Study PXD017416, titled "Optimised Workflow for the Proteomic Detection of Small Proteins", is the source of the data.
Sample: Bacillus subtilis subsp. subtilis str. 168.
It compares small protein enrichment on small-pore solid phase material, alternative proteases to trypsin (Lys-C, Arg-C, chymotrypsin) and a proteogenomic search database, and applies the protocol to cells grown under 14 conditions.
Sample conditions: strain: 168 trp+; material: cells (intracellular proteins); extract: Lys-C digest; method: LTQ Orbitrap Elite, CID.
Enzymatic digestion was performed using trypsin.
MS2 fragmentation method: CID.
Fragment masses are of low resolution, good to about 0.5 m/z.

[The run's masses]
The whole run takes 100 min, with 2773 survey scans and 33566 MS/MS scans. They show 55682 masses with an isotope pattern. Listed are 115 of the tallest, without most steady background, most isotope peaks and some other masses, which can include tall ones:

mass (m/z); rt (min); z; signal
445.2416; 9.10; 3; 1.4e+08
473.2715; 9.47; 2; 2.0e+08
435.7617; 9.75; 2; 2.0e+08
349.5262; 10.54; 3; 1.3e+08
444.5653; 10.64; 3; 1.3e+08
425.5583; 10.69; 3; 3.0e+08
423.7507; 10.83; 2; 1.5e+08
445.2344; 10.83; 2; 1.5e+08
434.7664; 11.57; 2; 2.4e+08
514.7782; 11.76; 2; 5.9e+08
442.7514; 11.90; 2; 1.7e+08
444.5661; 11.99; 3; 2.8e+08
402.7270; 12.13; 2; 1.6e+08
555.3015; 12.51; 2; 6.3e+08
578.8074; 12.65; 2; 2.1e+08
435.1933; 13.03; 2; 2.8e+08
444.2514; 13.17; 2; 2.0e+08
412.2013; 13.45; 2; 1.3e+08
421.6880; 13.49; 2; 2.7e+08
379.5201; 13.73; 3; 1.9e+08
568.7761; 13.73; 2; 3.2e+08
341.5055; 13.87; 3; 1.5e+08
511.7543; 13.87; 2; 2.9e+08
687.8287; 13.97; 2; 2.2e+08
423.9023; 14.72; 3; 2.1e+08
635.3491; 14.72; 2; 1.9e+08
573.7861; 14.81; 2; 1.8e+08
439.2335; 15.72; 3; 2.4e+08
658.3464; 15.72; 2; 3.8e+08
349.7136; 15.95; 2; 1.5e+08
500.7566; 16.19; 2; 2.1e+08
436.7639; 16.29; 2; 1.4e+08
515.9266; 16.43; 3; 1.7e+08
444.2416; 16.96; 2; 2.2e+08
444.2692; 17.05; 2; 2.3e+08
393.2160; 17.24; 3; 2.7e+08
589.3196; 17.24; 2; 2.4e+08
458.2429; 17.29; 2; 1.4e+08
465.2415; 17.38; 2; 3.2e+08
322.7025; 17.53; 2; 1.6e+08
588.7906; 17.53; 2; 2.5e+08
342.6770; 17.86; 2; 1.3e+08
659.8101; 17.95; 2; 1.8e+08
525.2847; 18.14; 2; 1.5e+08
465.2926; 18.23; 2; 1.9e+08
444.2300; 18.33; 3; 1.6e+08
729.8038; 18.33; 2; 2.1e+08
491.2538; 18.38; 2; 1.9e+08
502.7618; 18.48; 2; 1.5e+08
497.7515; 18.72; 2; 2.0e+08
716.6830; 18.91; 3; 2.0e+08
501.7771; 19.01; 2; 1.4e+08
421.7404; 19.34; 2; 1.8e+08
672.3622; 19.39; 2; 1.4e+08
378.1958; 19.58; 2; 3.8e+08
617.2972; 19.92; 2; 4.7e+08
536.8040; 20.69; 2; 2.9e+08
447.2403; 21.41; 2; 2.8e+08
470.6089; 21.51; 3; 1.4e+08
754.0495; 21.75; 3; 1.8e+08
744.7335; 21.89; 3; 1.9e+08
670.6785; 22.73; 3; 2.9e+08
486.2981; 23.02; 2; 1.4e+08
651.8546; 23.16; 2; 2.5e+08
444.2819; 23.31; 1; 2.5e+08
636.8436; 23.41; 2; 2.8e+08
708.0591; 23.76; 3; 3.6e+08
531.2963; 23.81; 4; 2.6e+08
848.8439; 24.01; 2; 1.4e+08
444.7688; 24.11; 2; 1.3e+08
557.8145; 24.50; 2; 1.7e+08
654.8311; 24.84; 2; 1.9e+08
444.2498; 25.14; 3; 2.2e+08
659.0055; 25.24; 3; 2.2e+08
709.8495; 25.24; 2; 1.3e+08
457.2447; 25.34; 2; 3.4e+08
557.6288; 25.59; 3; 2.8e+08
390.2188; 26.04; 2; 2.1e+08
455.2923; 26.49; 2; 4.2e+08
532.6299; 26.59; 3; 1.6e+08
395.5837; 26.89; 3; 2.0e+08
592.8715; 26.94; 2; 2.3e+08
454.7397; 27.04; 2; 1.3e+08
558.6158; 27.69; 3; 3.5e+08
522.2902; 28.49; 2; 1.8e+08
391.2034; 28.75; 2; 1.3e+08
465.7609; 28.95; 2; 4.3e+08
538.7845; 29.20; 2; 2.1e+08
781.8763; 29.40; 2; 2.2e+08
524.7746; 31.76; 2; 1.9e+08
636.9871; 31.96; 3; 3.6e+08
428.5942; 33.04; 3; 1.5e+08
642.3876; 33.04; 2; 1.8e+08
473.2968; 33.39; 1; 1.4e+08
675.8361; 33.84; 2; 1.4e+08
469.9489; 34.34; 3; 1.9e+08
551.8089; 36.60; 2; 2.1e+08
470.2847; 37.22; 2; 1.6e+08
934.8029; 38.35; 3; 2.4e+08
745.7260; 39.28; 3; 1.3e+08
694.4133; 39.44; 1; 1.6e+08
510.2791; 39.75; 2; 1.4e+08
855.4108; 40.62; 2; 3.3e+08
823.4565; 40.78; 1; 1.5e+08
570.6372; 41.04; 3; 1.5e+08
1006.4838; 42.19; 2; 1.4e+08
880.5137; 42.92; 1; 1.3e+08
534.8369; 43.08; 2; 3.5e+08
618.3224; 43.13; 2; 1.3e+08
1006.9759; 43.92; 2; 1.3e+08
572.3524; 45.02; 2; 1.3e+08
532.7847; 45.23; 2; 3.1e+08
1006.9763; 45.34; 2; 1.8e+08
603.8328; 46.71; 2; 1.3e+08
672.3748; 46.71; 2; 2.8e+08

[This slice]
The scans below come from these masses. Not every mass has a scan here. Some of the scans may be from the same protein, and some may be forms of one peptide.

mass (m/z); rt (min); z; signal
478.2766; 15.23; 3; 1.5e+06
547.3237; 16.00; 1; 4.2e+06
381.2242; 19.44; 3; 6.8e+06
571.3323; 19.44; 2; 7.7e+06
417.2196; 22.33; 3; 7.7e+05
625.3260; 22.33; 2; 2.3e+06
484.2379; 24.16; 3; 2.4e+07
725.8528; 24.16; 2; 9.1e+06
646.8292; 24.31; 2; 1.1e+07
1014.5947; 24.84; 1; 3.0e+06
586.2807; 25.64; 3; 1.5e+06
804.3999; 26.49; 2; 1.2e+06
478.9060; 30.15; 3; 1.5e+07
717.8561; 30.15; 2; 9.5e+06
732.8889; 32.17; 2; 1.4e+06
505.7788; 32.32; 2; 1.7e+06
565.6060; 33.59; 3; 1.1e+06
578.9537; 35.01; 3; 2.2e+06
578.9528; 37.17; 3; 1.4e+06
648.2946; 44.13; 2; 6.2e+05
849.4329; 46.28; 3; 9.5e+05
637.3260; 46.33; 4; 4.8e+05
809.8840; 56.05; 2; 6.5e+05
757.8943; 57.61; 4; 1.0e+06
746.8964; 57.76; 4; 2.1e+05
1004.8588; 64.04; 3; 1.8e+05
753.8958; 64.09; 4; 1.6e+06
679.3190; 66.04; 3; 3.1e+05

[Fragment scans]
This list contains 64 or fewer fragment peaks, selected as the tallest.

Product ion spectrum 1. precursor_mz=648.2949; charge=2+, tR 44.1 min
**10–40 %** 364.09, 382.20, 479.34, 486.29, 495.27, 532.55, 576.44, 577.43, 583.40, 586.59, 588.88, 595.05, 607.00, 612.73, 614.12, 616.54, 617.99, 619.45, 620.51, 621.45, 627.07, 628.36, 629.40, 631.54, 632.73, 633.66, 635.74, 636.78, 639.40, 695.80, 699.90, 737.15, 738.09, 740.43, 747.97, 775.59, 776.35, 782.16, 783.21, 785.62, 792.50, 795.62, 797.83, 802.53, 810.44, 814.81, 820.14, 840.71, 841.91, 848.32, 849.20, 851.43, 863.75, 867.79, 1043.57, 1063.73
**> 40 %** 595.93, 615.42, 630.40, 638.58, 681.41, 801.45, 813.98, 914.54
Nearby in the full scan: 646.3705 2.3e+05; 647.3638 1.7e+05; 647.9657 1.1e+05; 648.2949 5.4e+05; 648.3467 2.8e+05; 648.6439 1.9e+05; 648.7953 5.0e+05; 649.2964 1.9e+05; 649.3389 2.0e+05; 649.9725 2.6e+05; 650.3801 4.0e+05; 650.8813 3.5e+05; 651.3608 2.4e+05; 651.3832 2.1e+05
Fragment annotation: y3 (382.20); b4 (486.29); y4 (495.27); b9^2 (595.93); b5 (615.42); y5 (681.41); b6 (801.45); b6 isotope (802.53); y6 (810.44); b7 (914.54); b8 (1043.57)
Ranking:
  DKLEEWIEM[Oxidation]S (secure)
From: General stress protein 13 (yugI, P80870)

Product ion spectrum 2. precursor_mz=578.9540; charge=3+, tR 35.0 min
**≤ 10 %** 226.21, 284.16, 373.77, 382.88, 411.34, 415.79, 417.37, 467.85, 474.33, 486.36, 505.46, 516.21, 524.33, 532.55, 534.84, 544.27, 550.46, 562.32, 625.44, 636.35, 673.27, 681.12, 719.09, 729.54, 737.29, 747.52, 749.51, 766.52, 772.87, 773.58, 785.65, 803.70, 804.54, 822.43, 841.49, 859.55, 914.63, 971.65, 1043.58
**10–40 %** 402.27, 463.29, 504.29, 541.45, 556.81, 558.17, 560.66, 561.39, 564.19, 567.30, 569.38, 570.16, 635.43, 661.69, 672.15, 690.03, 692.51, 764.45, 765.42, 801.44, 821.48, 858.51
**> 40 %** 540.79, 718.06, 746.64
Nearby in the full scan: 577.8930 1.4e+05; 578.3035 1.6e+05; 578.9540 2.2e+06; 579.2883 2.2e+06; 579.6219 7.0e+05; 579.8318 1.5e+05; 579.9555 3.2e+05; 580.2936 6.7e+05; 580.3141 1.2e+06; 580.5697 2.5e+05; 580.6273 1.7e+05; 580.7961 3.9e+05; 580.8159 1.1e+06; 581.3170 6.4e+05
Fragment annotation: none
Ranking: no peptide assigned

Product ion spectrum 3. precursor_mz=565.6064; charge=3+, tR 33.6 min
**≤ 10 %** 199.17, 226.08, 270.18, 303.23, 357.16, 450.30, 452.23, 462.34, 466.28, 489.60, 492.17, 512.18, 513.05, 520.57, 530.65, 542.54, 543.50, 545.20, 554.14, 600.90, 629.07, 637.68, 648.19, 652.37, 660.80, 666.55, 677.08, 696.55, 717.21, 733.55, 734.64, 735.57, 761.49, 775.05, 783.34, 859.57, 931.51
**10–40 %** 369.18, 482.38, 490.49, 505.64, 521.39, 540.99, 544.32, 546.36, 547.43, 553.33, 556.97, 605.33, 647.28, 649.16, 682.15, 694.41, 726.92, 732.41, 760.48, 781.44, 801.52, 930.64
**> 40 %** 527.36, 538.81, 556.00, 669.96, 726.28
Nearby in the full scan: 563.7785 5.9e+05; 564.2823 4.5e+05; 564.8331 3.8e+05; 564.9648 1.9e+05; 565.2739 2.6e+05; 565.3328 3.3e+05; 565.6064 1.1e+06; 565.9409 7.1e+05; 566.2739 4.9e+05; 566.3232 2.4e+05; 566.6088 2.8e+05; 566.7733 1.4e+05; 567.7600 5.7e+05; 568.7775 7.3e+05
Fragment annotation: b2-18 (226.08); y2 (303.23); b3 (357.16); y12^3 (527.36); y8^2 (540.99); y9^2 (605.33); y5 (652.37); y10^2 (669.96); y11^2 (726.28); b12^2 (775.05); y6 (781.44); b6-18 (783.34); b6 (801.52)
Ranking:
  DKLEEWIEM[Oxidation]SN[Deamidated]RK (secure)
From: General stress protein 13 (yugI, P80870)

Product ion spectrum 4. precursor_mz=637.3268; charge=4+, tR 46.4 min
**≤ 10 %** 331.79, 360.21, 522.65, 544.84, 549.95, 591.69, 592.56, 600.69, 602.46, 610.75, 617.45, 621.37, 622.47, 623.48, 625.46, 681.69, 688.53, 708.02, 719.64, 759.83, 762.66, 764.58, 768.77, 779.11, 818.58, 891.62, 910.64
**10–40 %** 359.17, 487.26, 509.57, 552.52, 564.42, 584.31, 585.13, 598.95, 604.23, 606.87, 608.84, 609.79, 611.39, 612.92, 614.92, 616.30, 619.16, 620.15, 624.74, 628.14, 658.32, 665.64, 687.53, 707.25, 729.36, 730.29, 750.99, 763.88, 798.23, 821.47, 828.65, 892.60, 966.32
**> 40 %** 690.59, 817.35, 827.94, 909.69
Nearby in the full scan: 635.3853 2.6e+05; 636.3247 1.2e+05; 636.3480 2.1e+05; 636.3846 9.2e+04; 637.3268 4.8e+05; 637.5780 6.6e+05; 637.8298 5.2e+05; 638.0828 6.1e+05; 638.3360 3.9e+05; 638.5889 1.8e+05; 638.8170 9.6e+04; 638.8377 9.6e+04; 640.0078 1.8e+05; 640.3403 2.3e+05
Fragment annotation: y3 (359.17); y3 isotope (360.21); y4 (487.26); b11^2 or y9^2 (584.31); b16^3 (606.87); b5 (611.39); y5 (616.30); y5 isotope (617.45); b18^3 (687.53); y11^2 or b13^2 (690.59); y6 (729.36); b14^2 (763.88); b15^2 (827.94); y7 (892.60); b16^2 (909.69); b17^2 (966.32)
Ranking:
  HFRGIAQQGGDVIFQYLEQPRS (probable)
From: Uncharacterized protein YkzS (ykzS, C0H405)

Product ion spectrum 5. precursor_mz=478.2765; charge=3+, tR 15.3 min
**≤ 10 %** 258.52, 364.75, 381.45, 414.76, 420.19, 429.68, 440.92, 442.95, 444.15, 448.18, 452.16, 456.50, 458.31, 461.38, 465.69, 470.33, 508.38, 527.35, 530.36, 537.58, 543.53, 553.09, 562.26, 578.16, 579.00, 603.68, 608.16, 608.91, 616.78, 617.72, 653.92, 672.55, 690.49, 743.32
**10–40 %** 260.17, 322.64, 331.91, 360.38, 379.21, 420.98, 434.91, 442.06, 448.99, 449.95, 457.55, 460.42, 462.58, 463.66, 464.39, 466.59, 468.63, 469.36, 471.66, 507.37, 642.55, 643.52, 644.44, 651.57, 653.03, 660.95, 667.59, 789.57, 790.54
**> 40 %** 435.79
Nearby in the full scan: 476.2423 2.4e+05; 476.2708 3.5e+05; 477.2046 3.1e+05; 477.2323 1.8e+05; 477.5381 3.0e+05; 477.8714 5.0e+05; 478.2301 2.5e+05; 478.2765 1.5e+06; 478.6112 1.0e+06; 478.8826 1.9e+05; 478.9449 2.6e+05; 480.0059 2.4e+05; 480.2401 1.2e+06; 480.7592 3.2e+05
Fragment annotation: y3 (360.38); y8^2 (457.55); y4 (507.37); y4 isotope (508.38); b9^2 (537.58); y11^2 (667.59); b6 (690.49); b7 (789.57); b7 isotope (790.54)
Ranking:
  VTYRGIVHFGRK (secure)
From: Iron-sulfur cluster assembly protein SufB (sufB, O32162)

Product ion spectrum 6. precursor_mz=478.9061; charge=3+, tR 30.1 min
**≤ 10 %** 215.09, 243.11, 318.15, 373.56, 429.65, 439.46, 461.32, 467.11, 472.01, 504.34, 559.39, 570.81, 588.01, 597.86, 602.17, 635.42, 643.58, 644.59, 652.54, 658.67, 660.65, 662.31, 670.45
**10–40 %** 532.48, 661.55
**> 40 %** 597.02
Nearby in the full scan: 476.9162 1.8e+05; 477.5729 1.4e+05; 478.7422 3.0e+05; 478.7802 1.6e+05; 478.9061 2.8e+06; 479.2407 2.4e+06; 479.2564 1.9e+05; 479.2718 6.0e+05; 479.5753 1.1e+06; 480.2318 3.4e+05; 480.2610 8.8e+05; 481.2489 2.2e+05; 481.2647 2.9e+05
Fragment annotation: a2 (215.09); b2 (243.11); y7^2 (439.46); y8^2 (532.48); y9-18^2 (588.01); y9^2 (597.02); y10-18^2 (652.54); y10^2 (661.55)
Ranking:
  LEEWIEMSNRK (secure)
From: General stress protein 13 (yugI, P80870)

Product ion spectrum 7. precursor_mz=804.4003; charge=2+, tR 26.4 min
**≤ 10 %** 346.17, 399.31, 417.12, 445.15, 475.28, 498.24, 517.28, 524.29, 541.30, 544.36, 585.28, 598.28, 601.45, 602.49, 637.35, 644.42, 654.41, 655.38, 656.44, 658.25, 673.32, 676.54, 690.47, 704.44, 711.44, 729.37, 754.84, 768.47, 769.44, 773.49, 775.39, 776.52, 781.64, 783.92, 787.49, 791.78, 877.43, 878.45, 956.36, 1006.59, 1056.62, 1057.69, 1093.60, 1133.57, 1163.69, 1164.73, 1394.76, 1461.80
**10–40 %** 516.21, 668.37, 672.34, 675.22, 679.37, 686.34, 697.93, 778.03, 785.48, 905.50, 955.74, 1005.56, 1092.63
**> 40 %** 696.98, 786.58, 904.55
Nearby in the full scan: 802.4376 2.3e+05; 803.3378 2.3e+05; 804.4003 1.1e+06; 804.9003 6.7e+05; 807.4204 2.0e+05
Fragment annotation: a4 (417.12); b4 (445.15); y4 (475.28); b5-18 (498.24); b5 (516.21); b5 isotope (517.28); b6-18 (585.28); y6 (679.37); b7-18 (686.34); b7 (704.44); y13^2 (711.44); y14^2 (754.84); y8 (904.55); y8 isotope (905.50); y9 (1005.56); y9 isotope (1006.59); y10 (1092.63); y10 isotope (1093.60); b11 (1133.57); y11 (1163.69); y11 isotope (1164.73); b14 (1461.80)
Ranking:
  VSEEASTPQGFNTLK (secure)
From: General stress protein 13 (yugI, P80870)

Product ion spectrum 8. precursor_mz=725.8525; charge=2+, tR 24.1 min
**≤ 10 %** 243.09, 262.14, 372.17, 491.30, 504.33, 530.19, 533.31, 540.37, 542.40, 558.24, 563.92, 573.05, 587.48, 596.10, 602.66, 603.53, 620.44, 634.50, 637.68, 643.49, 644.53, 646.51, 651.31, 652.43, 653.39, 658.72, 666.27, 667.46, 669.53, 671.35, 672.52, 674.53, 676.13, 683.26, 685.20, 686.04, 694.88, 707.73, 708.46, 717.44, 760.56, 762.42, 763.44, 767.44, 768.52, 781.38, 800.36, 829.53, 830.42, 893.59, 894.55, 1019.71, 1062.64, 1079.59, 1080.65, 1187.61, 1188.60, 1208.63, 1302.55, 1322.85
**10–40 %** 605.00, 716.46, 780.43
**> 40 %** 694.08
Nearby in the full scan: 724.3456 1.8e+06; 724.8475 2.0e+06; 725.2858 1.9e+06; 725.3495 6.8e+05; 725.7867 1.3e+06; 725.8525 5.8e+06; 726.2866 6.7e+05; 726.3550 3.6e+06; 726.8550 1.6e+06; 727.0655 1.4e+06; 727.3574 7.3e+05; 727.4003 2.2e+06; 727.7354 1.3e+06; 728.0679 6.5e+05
Against scan 6, the neutral mass is about 15.99 Da heavier. Recurring here: scan 6's b2. Moved by the same mass, divided by the ion's charge: that scan's y9^2 to 605.00, y10^2 to 669.53.
Fragment annotation: b2 (243.09); b3 (372.17); y4 (504.33); a4 (530.19); y8^2 or b4-18 (540.37); b4 (558.24); y9^2 (605.00); y5 (651.31); y5 isotope (652.43); y10^2 (669.53); b5 (671.35); precursor-18^2 (716.46); y6 (780.43); y6 isotope (781.38); b6 (800.36); y7 (893.59); y7 isotope (894.55); y8 (1079.59); y8 isotope (1080.65)
Ranking:
  LEEWIEM[Oxidation]SNRK (secure)
From: General stress protein 13 (yugI, P80870)

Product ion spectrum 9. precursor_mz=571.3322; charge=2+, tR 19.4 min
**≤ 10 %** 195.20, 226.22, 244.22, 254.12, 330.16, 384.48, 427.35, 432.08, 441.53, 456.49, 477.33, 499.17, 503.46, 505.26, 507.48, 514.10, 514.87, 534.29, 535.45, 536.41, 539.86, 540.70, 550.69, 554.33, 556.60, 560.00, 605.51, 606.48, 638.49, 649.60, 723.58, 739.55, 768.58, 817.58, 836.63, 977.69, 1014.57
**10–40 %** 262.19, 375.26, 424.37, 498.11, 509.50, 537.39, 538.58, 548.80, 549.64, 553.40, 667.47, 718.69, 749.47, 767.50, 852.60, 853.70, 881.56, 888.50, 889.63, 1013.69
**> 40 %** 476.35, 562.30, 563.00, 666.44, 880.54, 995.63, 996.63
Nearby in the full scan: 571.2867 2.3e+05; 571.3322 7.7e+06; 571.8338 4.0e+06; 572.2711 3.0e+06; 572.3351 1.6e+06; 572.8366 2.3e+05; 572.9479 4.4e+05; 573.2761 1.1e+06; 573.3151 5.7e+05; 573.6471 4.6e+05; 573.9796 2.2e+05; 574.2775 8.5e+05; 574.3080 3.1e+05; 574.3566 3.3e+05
Fragment annotation: a2 (226.22); y2-18 (244.22); b2 (254.12); y2 (262.19); y3 (375.26); b7^2 (384.48); b4 (424.37); y4 (476.35); y4 isotope (477.33); b5 (537.39); b5 isotope (538.58); precursor-18^2 (562.30); a6 (638.49); b6 (666.44); b6 isotope (667.47); a7 (739.55); b7-18 (749.47); b7 (767.50); b7 isotope (768.58); y7 (817.58); a8 (852.60); b8 (880.54); b8 isotope (881.56); y8 (888.50); y8 isotope (889.63); b9-18 (977.69); b9 (995.63); b9 isotope (996.63)
Ranking:
  PRAVIETLDK (secure)
From: Cysteine desulfurase SufS (sufS, O32164)

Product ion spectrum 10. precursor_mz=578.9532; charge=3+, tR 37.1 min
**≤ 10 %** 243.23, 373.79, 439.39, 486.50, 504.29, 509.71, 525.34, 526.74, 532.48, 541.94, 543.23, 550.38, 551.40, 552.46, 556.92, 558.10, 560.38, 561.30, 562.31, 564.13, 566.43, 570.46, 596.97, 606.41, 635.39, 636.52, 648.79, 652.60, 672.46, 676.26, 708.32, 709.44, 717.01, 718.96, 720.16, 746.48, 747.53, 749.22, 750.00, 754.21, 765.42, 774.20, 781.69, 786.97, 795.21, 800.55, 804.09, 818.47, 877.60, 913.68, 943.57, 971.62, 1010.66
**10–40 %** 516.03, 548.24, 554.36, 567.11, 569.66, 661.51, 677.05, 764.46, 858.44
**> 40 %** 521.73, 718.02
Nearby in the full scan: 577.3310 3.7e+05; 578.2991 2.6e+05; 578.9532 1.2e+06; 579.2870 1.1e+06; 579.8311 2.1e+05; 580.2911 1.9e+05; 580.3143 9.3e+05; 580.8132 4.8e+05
Fragment annotation: y7^2 (439.39); y4 (504.29); y12^3 (521.73); b4-18 (525.34); y8^2 (532.48); b8-18^2 (541.94); b4 (543.23); y9^2 (596.97); y5 (635.39); y5 isotope (636.52); y10^2 (661.51); b5 (672.46); b11^2 (717.01); y11^2 (718.02); y6 (764.46); y6 isotope (765.42); b6 (858.44); y7 (877.60); b7 (971.62)
Ranking:
  [Carbamidomethyl]-DKLEEWIEMSNRK (uncertain)
  D[Carbamidomethyl]KLEEWIEMSNRK (outside chance)
Too few site-determining ions to place the modification firmly.
From: General stress protein 13 (yugI, P80870)

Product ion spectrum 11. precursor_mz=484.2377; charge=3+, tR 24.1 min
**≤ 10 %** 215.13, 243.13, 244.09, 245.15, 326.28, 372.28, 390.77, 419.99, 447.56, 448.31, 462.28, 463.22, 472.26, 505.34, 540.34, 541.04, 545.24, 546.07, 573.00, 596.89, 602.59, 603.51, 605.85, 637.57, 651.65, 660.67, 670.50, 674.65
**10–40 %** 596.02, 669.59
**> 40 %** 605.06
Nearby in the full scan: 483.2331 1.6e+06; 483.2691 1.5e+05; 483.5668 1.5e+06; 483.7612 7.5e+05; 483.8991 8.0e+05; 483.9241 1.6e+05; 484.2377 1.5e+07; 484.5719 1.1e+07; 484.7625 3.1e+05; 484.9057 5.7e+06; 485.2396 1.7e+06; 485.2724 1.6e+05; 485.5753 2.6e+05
The same neutral mass as scan 8, at another charge and at about the same time. Recurring here: that scan's b2, y9^2 and y10^2.
Fragment annotation: a2 (215.13); b2 (243.13); y6^2 (390.77); y7^2 (447.56); y8^2 or b4-18 (540.34); y9-18^2 (596.02); y9^2 (605.06); y10^2 (669.59)
Ranking:
  LEEWIEM[Oxidation]SNRK (secure)
From: General stress protein 13 (yugI, P80870)

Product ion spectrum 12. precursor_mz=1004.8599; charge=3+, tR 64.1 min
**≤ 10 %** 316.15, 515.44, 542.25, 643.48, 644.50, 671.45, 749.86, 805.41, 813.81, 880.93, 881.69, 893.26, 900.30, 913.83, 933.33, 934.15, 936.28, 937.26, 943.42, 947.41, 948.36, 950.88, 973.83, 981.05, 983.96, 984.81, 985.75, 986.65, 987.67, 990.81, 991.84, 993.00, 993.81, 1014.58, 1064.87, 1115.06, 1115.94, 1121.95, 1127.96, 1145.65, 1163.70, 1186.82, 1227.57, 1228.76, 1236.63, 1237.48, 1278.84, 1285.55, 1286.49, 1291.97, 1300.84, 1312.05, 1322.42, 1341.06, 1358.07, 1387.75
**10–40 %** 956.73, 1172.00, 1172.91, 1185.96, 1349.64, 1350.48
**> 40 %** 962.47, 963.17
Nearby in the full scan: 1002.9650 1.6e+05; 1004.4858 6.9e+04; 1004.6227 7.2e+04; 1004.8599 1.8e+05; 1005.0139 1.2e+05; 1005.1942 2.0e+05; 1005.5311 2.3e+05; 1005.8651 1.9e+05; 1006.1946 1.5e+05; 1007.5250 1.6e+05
Fragment annotation: b2 (316.15); b4 (542.25); y5 (643.48); y5 isotope (644.50); b5 (671.45); y14^2 (813.81); b15^2 (943.42); b16-18^2 (963.17); b8 (1014.58); y18^2 (1064.87); y19^2 (1115.06); b9 (1145.65); y20^2 (1172.00); b20^2 (1185.96); y11 (1228.76); y21^2 (1236.63); y22^2 (1300.84); y23^2 (1349.64); b11 (1387.75)
Ranking:
  [Formyl]-MRPEEITEMIEQLRTGAINELRVQK (probable)
From: Uncharacterized protein YkzS (ykzS, C0H405)

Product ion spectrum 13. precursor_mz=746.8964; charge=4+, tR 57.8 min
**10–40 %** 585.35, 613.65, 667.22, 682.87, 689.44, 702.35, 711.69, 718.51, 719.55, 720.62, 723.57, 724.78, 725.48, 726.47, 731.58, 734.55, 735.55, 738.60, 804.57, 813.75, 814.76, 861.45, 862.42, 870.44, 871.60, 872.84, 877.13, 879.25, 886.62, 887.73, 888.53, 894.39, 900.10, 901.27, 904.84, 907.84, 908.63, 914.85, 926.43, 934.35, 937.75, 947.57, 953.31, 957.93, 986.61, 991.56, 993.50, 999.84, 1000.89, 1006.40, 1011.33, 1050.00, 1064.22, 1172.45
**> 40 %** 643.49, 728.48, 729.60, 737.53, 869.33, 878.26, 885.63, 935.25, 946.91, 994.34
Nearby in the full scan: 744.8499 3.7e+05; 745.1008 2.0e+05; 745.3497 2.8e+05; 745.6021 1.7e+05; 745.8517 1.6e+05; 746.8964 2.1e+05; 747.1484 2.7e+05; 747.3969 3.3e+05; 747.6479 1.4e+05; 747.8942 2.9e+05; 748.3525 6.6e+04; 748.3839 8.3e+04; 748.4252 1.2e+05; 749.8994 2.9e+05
Fragment annotation: y5 or b5 (643.49); y14^2 (813.75); y15^2 (878.26); y23^3 (900.10); b8 (986.61); b17^2 (993.50); y8 (999.84)
Ranking:
  MRPEEITEMIEQLRTGAINELRVQK (secure)
From: Uncharacterized protein YkzS (ykzS, C0H405)

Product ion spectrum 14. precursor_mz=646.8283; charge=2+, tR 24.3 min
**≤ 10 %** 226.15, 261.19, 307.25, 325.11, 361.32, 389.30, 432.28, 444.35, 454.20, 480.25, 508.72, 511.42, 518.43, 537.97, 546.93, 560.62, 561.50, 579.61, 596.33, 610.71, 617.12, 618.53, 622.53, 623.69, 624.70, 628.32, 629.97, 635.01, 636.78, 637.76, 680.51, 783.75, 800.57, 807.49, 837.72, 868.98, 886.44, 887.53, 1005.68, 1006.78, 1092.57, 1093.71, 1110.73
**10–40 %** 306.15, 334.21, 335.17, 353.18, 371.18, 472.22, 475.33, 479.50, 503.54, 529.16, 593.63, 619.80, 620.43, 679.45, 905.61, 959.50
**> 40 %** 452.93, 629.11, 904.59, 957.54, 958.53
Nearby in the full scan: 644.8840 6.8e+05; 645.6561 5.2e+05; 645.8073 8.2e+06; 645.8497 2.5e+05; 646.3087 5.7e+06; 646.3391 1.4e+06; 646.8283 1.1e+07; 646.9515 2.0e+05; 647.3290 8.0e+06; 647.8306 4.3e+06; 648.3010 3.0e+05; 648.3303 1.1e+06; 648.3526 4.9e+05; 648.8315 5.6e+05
Relative to scan 7, the neutral mass is about 315.14 Da lighter. Shared peaks include that scan's y4, y6, y8, y9 and y10. Moved by the same mass: scan 7's b7 to 389.30 (b4 here).
Fragment annotation: b4-18 (371.18); b4 (389.30); y8^2 (452.93); y4 (475.33); y9^2 (503.54); y10^2 (546.93); b6-18 (596.33); y5 (622.53); y6 (679.45); y6 isotope (680.51); y7 (807.49); y8-18 (886.44); y8-17 (887.53); y8 (904.59); y8 isotope (905.61); y9 (1005.68); y9 isotope (1006.78); y10 (1092.57); y10 isotope (1093.71)
Ranking:
  EASTPQGFNTLK (secure)
From: General stress protein 13 (yugI, P80870)

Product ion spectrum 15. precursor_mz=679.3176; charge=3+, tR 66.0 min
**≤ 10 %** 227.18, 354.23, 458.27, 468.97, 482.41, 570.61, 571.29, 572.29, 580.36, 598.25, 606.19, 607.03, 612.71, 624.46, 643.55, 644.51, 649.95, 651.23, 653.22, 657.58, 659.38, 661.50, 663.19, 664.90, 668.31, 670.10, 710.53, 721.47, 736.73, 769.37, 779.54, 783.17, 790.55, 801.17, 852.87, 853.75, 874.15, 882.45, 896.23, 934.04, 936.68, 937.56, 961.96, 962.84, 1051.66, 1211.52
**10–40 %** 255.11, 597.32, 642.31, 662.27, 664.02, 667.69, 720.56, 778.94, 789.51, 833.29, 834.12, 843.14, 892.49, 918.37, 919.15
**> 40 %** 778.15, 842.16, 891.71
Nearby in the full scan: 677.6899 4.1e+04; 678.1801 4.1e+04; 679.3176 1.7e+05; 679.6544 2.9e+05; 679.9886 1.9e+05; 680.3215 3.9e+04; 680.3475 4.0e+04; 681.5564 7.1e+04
Fragment annotation: a2 (227.18); b2 (255.11); b3 (354.23); y4 (458.27); y8^2 (468.97); b4 (482.41); y5 (571.29); y5 isotope (572.29); b5 (597.32); b5 isotope (598.25); y10^2 (606.19); y6 (642.31); y11^2 (664.02); y12^2 (720.56); y13^2 (778.15); y7 (789.51); y7 isotope (790.55); y14^2 (842.16); y15-18^2 (882.45); y15^2 (891.71); y9 (1051.66); y10 (1211.52)
Ranking:
  [Delta:H(2)C(2)]-IDVQDLDC[Carbamidomethyl]DFFALSSHK (favoured)
From: Cysteine desulfurase SufS (sufS, O32164), if the peptide is right

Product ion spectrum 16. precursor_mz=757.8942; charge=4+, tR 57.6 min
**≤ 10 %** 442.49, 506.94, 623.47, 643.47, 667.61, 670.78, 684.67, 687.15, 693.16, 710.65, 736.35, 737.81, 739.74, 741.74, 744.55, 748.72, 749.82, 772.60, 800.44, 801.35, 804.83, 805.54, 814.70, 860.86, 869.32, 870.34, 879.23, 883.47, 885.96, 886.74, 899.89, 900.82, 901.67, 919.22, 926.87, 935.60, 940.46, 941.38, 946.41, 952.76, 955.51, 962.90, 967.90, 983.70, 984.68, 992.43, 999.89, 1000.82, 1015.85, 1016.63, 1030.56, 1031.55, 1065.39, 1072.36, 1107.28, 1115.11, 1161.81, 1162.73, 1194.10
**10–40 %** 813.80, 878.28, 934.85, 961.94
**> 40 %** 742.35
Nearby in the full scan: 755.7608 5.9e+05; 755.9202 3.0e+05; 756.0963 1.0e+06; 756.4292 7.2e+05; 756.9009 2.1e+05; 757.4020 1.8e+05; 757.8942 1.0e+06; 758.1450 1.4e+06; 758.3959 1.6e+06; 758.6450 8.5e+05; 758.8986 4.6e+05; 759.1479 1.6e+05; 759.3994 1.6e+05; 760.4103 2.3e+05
Relative to scan 12, this peptide measures about 15.99 Da heavier. The peaks in common include that scan's y5 and y14^2. Shifted by that mass: scan 12's b8 to 1030.56.
Fragment annotation: y5 (643.47); y6 (772.60); b6 (800.44); b6 isotope (801.35); y14^2 (813.80); y15-18^2 (869.32); y15^2 (878.28); y7 (886.74); y16^2 (934.85); b24^3 (961.94); b17^2 (1015.85); b8 (1030.56); b8 isotope (1031.55)
Ranking:
  [Formyl]-M[Oxidation]RPEEITEMIEQLRTGAINELRVQK (favoured)
From: Uncharacterized protein YkzS (ykzS, C0H405), if the peptide is right

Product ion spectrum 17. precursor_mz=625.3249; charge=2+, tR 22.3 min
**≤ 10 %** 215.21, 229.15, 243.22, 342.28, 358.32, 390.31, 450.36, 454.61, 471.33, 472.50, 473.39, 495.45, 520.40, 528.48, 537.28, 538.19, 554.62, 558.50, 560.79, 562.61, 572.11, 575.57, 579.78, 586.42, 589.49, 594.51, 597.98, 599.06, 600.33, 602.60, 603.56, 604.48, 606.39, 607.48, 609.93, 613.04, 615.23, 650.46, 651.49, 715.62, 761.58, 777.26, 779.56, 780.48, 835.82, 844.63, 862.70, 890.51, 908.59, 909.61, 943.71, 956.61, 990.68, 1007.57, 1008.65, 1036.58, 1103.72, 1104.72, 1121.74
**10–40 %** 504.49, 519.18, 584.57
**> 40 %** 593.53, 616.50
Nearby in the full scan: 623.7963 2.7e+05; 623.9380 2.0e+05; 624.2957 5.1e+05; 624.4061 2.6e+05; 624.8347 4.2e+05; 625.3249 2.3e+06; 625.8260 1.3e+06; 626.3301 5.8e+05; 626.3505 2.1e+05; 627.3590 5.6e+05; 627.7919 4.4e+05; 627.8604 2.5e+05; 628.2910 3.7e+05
Fragment annotation: a2 (215.21); b2 (243.22); b3 (342.28); y3 (450.36); b4 (471.33); y8^2 (504.49); y4 (537.28); y4 isotope (538.19); b5 (600.33); precursor-18^2 (616.50); y5 (650.46); y5 isotope (651.49); y6 (779.56); y6 isotope (780.48); y7-18 (890.51); y7 (908.59); y7 isotope (909.61); b8 (956.61); y8 (1007.57); y8 isotope (1008.65)
Ranking:
  EIVEEISRM[Oxidation]K (secure)
From: Iron-sulfur cluster assembly protein SufB (sufB, O32162)

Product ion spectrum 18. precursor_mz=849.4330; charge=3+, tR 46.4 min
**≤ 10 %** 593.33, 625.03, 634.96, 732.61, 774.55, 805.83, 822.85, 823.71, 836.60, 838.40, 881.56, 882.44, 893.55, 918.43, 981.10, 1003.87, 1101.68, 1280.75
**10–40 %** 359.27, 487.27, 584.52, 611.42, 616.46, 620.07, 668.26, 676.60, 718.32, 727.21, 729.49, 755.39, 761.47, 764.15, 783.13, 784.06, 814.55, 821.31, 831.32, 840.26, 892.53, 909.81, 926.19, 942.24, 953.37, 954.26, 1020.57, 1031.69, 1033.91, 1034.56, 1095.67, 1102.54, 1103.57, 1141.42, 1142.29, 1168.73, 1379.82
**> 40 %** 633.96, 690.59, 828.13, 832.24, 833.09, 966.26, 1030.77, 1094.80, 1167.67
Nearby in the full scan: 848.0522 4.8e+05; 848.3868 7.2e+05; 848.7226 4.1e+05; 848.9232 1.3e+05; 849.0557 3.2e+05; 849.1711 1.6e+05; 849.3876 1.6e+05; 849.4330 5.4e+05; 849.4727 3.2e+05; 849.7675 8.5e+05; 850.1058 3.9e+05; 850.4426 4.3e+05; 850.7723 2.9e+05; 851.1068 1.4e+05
Same neutral mass as scan 4, at another charge and at about the same time. The peaks in common include that scan's b15^2, b16^2, b17^2, y3, y4, y5, y6 and y7.
Fragment annotation: y3 (359.27); y4 (487.27); b11^2 or y9^2 (584.52); b5-18 (593.33); b5 (611.42); y5 (616.46); b12-18^2 (625.03); b12^2 (633.96); y11^2 or b13^2 (690.59); y6 (729.49); b14^2 (764.15); b15^2 (828.13); y7 (892.53); y7 isotope (893.55); b16^2 (909.81); b17^2 (966.26); y8 (1020.57); b18^2 (1030.77); b10-18 (1034.56); b19^2 (1094.80); y9 or b11 (1167.67); y10 (1280.75); y11 or b13 (1379.82)
Ranking:
  HFRGIAQQGGDVIFQYLEQPRS (probable)
From: Uncharacterized protein YkzS (ykzS, C0H405)

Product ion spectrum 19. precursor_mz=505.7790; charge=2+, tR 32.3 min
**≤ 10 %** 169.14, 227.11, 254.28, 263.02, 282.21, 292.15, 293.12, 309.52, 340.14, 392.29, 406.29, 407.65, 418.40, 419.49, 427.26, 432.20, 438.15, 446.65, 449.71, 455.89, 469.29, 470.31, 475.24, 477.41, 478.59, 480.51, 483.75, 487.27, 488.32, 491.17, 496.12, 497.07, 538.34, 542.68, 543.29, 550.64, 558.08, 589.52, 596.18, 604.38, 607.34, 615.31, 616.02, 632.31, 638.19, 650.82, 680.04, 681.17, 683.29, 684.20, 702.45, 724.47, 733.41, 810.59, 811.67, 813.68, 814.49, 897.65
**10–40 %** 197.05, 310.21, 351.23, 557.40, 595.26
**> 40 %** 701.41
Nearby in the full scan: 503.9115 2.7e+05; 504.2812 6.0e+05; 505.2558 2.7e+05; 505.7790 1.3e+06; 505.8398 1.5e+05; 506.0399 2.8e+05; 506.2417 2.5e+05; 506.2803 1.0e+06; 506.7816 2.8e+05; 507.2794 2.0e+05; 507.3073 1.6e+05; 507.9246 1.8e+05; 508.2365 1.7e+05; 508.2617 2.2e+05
Fragment annotation: none
Ranking: unassigned

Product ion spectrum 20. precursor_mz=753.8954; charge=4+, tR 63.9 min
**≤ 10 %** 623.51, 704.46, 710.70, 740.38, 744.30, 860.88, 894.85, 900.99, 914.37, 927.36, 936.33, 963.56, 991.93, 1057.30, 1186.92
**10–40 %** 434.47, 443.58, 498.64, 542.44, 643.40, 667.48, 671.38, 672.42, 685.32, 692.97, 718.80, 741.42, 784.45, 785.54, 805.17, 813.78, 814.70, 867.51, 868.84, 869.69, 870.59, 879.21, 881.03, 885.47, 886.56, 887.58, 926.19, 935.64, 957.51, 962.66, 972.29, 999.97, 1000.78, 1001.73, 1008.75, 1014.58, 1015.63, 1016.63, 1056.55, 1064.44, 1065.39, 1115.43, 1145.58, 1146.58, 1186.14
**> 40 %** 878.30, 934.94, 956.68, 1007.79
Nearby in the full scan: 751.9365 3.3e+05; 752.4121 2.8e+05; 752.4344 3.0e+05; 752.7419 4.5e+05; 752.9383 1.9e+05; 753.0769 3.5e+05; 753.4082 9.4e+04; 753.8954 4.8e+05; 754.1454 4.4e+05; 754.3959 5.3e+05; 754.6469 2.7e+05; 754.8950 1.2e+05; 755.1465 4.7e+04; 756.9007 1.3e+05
Same neutral mass as scan 12, in a different charge state and at about the same time. Recurring here: that scan's b5, b8, b9, y14^2 and y19^2.
Fragment annotation: y5 or a5 (643.40); b5 (671.38); b5 isotope (672.42); y12^2 (692.97); b6 (784.45); y14^2 (813.78); y15^2 (878.30); b7 (885.47); y7 (886.56); y7 isotope (887.58); y16^2 (934.94); b16^2 (972.29); b17^2 (1007.79); b8 (1014.58); b8 isotope (1015.63); b18^2 or y18^2 (1064.44); y19^2 (1115.43); b9 (1145.58); b9 isotope (1146.58)
Ranking:
  [Formyl]-MRPEEITEMIEQLRTGAINELRVQK (favoured)
From: Uncharacterized protein YkzS (ykzS, C0H405), if the peptide is right

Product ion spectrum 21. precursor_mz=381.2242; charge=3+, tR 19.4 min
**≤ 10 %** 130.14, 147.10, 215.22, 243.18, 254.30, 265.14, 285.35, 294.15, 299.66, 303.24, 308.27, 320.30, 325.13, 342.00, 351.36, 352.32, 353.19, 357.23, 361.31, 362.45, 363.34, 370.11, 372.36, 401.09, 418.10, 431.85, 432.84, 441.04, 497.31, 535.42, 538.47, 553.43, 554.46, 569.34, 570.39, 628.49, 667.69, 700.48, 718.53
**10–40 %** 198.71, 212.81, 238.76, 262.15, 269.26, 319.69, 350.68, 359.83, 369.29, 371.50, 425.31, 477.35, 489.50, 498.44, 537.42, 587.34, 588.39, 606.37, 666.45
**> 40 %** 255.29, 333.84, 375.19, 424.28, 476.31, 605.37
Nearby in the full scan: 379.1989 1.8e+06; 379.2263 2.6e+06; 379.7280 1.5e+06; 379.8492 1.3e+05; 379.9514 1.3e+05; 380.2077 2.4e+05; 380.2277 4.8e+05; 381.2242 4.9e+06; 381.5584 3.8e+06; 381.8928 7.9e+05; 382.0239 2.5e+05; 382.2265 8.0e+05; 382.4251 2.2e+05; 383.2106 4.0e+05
The same neutral mass as scan 9, in a different charge state and at about the same time. The peaks in common include scan 9's b2, b4, b5, b6, y2, y3 and y4.
Fragment annotation: y1-17 (130.14); y1 (147.10); b4^2 (212.81); y4^2 (238.76); b2 (254.30); y2 (262.15); b5^2 (269.26); y5^2 (303.24); b3-17 (308.27); b3 (325.13); b6^2 (333.84); y6-18^2 (350.68); y3-18 (357.23); y6^2 (359.83); y3 (375.19); b4 (424.28); b4 isotope (425.31); b8^2 (441.04); y4 (476.31); y4 isotope (477.35); b9-18^2 (489.50); b9^2 (498.44); b5 (537.42); b5 isotope (538.47); y5 (605.37); y5 isotope (606.37); b6 (666.45); y6 (718.53)
Ranking:
  PRAVIETLDK (secure)
From: Cysteine desulfurase SufS (sufS, O32164)

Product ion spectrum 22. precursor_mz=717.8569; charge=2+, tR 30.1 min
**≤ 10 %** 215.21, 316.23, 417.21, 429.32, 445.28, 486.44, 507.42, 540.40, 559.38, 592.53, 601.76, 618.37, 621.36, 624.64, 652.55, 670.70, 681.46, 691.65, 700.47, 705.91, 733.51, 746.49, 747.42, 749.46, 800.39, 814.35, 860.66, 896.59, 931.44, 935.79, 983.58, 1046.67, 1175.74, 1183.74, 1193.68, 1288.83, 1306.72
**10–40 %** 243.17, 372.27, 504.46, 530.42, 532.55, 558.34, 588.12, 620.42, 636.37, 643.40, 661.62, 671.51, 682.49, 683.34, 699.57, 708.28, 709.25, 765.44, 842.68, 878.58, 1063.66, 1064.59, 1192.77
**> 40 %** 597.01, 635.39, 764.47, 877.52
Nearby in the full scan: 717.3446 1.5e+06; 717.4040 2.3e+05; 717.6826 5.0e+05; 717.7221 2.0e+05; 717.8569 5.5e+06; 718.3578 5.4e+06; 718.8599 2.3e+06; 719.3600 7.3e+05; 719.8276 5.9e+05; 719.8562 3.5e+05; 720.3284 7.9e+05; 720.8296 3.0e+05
Same neutral mass as scan 6, at another charge and at about the same time. The peaks in common include that scan's b2, y8^2, y9^2 and y10^2.
Fragment annotation: a2 (215.21); b2 (243.17); b3 (372.27); y3 (417.21); y4-18 (486.44); y4 (504.46); a4 (530.42); y8^2 (532.55); b4-18 (540.40); b4 (558.34); b4 isotope (559.38); y9-18^2 (588.12); y9^2 (597.01); y5-17 (618.37); y5 (635.39); y5 isotope (636.37); a5 (643.40); y10^2 (661.62); b5 (671.51); precursor-18^2 (709.25); y6-18 (746.49); y6-17 (747.42); y6 (764.47); y6 isotope (765.44); b6 (800.39); y7 (877.52); y7 isotope (878.58); b7 (931.44); y8-17 (1046.67); y8 (1063.66); y8 isotope (1064.59); y9 (1192.77); y9 isotope (1193.68); b10 (1288.83)
Ranking:
  LEEWIEMSNRK (secure)
From: General stress protein 13 (yugI, P80870)

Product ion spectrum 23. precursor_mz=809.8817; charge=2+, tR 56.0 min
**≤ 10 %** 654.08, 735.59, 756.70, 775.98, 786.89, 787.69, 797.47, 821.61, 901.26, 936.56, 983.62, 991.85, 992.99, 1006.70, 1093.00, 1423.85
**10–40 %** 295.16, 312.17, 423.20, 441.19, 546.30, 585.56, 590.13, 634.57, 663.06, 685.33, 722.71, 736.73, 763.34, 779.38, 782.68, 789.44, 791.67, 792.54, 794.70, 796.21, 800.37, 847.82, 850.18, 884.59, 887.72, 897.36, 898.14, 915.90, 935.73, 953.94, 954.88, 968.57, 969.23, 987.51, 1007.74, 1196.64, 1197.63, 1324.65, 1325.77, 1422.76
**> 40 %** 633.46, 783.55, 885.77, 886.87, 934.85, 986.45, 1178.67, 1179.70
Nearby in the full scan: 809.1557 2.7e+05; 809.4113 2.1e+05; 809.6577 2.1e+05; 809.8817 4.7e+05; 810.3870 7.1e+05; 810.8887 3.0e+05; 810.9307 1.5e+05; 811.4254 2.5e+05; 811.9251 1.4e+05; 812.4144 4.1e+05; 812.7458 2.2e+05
Fragment annotation: y2 (295.16); b3 (312.17); b4-18 or y3 (423.20); b4 (441.19); y10^2 (590.13); y5 (633.46); y5 isotope (634.57); b12^2 (663.06); b6 (685.33); b13^2 (736.73); b9 (986.45); b9 isotope (987.51); y10 (1178.67); y10 isotope (1179.70); b11 (1196.64); b11 isotope (1197.63); b12 (1324.65); b12 isotope (1325.77); y12 (1422.76); y12 isotope (1423.85)
Ranking:
  [Delta:H(2)C(2)]-VADEPFEGDPLKFE (favoured)
From: Ferredoxin (fer, P50727), if the peptide is right

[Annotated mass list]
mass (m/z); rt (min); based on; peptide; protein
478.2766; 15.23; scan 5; VTYRGIVHFGRK; sufB
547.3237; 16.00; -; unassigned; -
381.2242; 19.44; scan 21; PRAVIETLDK; sufS
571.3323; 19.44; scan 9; PRAVIETLDK; sufS
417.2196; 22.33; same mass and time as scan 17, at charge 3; EIVEEISRM[Oxidation]K; sufB
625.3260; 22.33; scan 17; EIVEEISRM[Oxidation]K; sufB
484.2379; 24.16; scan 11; LEEWIEM[Oxidation]SNRK; yugI
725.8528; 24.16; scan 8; LEEWIEM[Oxidation]SNRK; yugI
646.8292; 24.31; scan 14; EASTPQGFNTLK; yugI
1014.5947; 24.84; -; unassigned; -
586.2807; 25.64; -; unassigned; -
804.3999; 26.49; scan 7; VSEEASTPQGFNTLK; yugI
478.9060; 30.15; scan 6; LEEWIEMSNRK; yugI
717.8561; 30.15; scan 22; LEEWIEMSNRK; yugI
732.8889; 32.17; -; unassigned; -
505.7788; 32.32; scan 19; unassigned; -
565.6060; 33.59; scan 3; DKLEEWIEM[Oxidation]SN[Deamidated]RK; yugI
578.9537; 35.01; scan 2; unassigned; -
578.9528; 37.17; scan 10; [Carbamidomethyl]-DKLEEWIEMSNRK (site uncertain); yugI
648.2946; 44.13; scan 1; DKLEEWIEM[Oxidation]S; yugI
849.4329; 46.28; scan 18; HFRGIAQQGGDVIFQYLEQPRS; ykzS
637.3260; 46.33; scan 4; HFRGIAQQGGDVIFQYLEQPRS; ykzS
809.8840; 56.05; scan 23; [Delta:H(2)C(2)]-VADEPFEGDPLKFE (uncertain); fer, if the peptide is right
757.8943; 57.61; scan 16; [Formyl]-M[Oxidation]RPEEITEMIEQLRTGAINELRVQK (uncertain); ykzS, if the peptide is right
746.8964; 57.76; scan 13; MRPEEITEMIEQLRTGAINELRVQK; ykzS
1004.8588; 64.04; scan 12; [Formyl]-MRPEEITEMIEQLRTGAINELRVQK; ykzS
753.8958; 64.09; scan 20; [Formyl]-MRPEEITEMIEQLRTGAINELRVQK (uncertain); ykzS, if the peptide is right
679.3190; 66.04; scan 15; [Delta:H(2)C(2)]-IDVQDLDC[Carbamidomethyl]DFFALSSHK (uncertain); sufS, if the peptide is right

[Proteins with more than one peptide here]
- Scans 1, 3, 6, 7, 8, 10, 11, 14 and 22: 5 peptides of General stress protein 13 (yugI, P80870). These scans cover residues 98-125 of its 130 residues.
- Scans 4, 12, 13 and 18: 2 peptides of Uncharacterized protein YkzS (ykzS, C0H405). These scans cover residues 1-25 and 43-64 of its 64 residues. Scans 16 and 20 may belong here too.
- Scans 5 and 17: 2 peptides of Iron-sulfur cluster assembly protein SufB (sufB, O32162). These scans cover residues 32-41 and 354-365 of its 465 residues.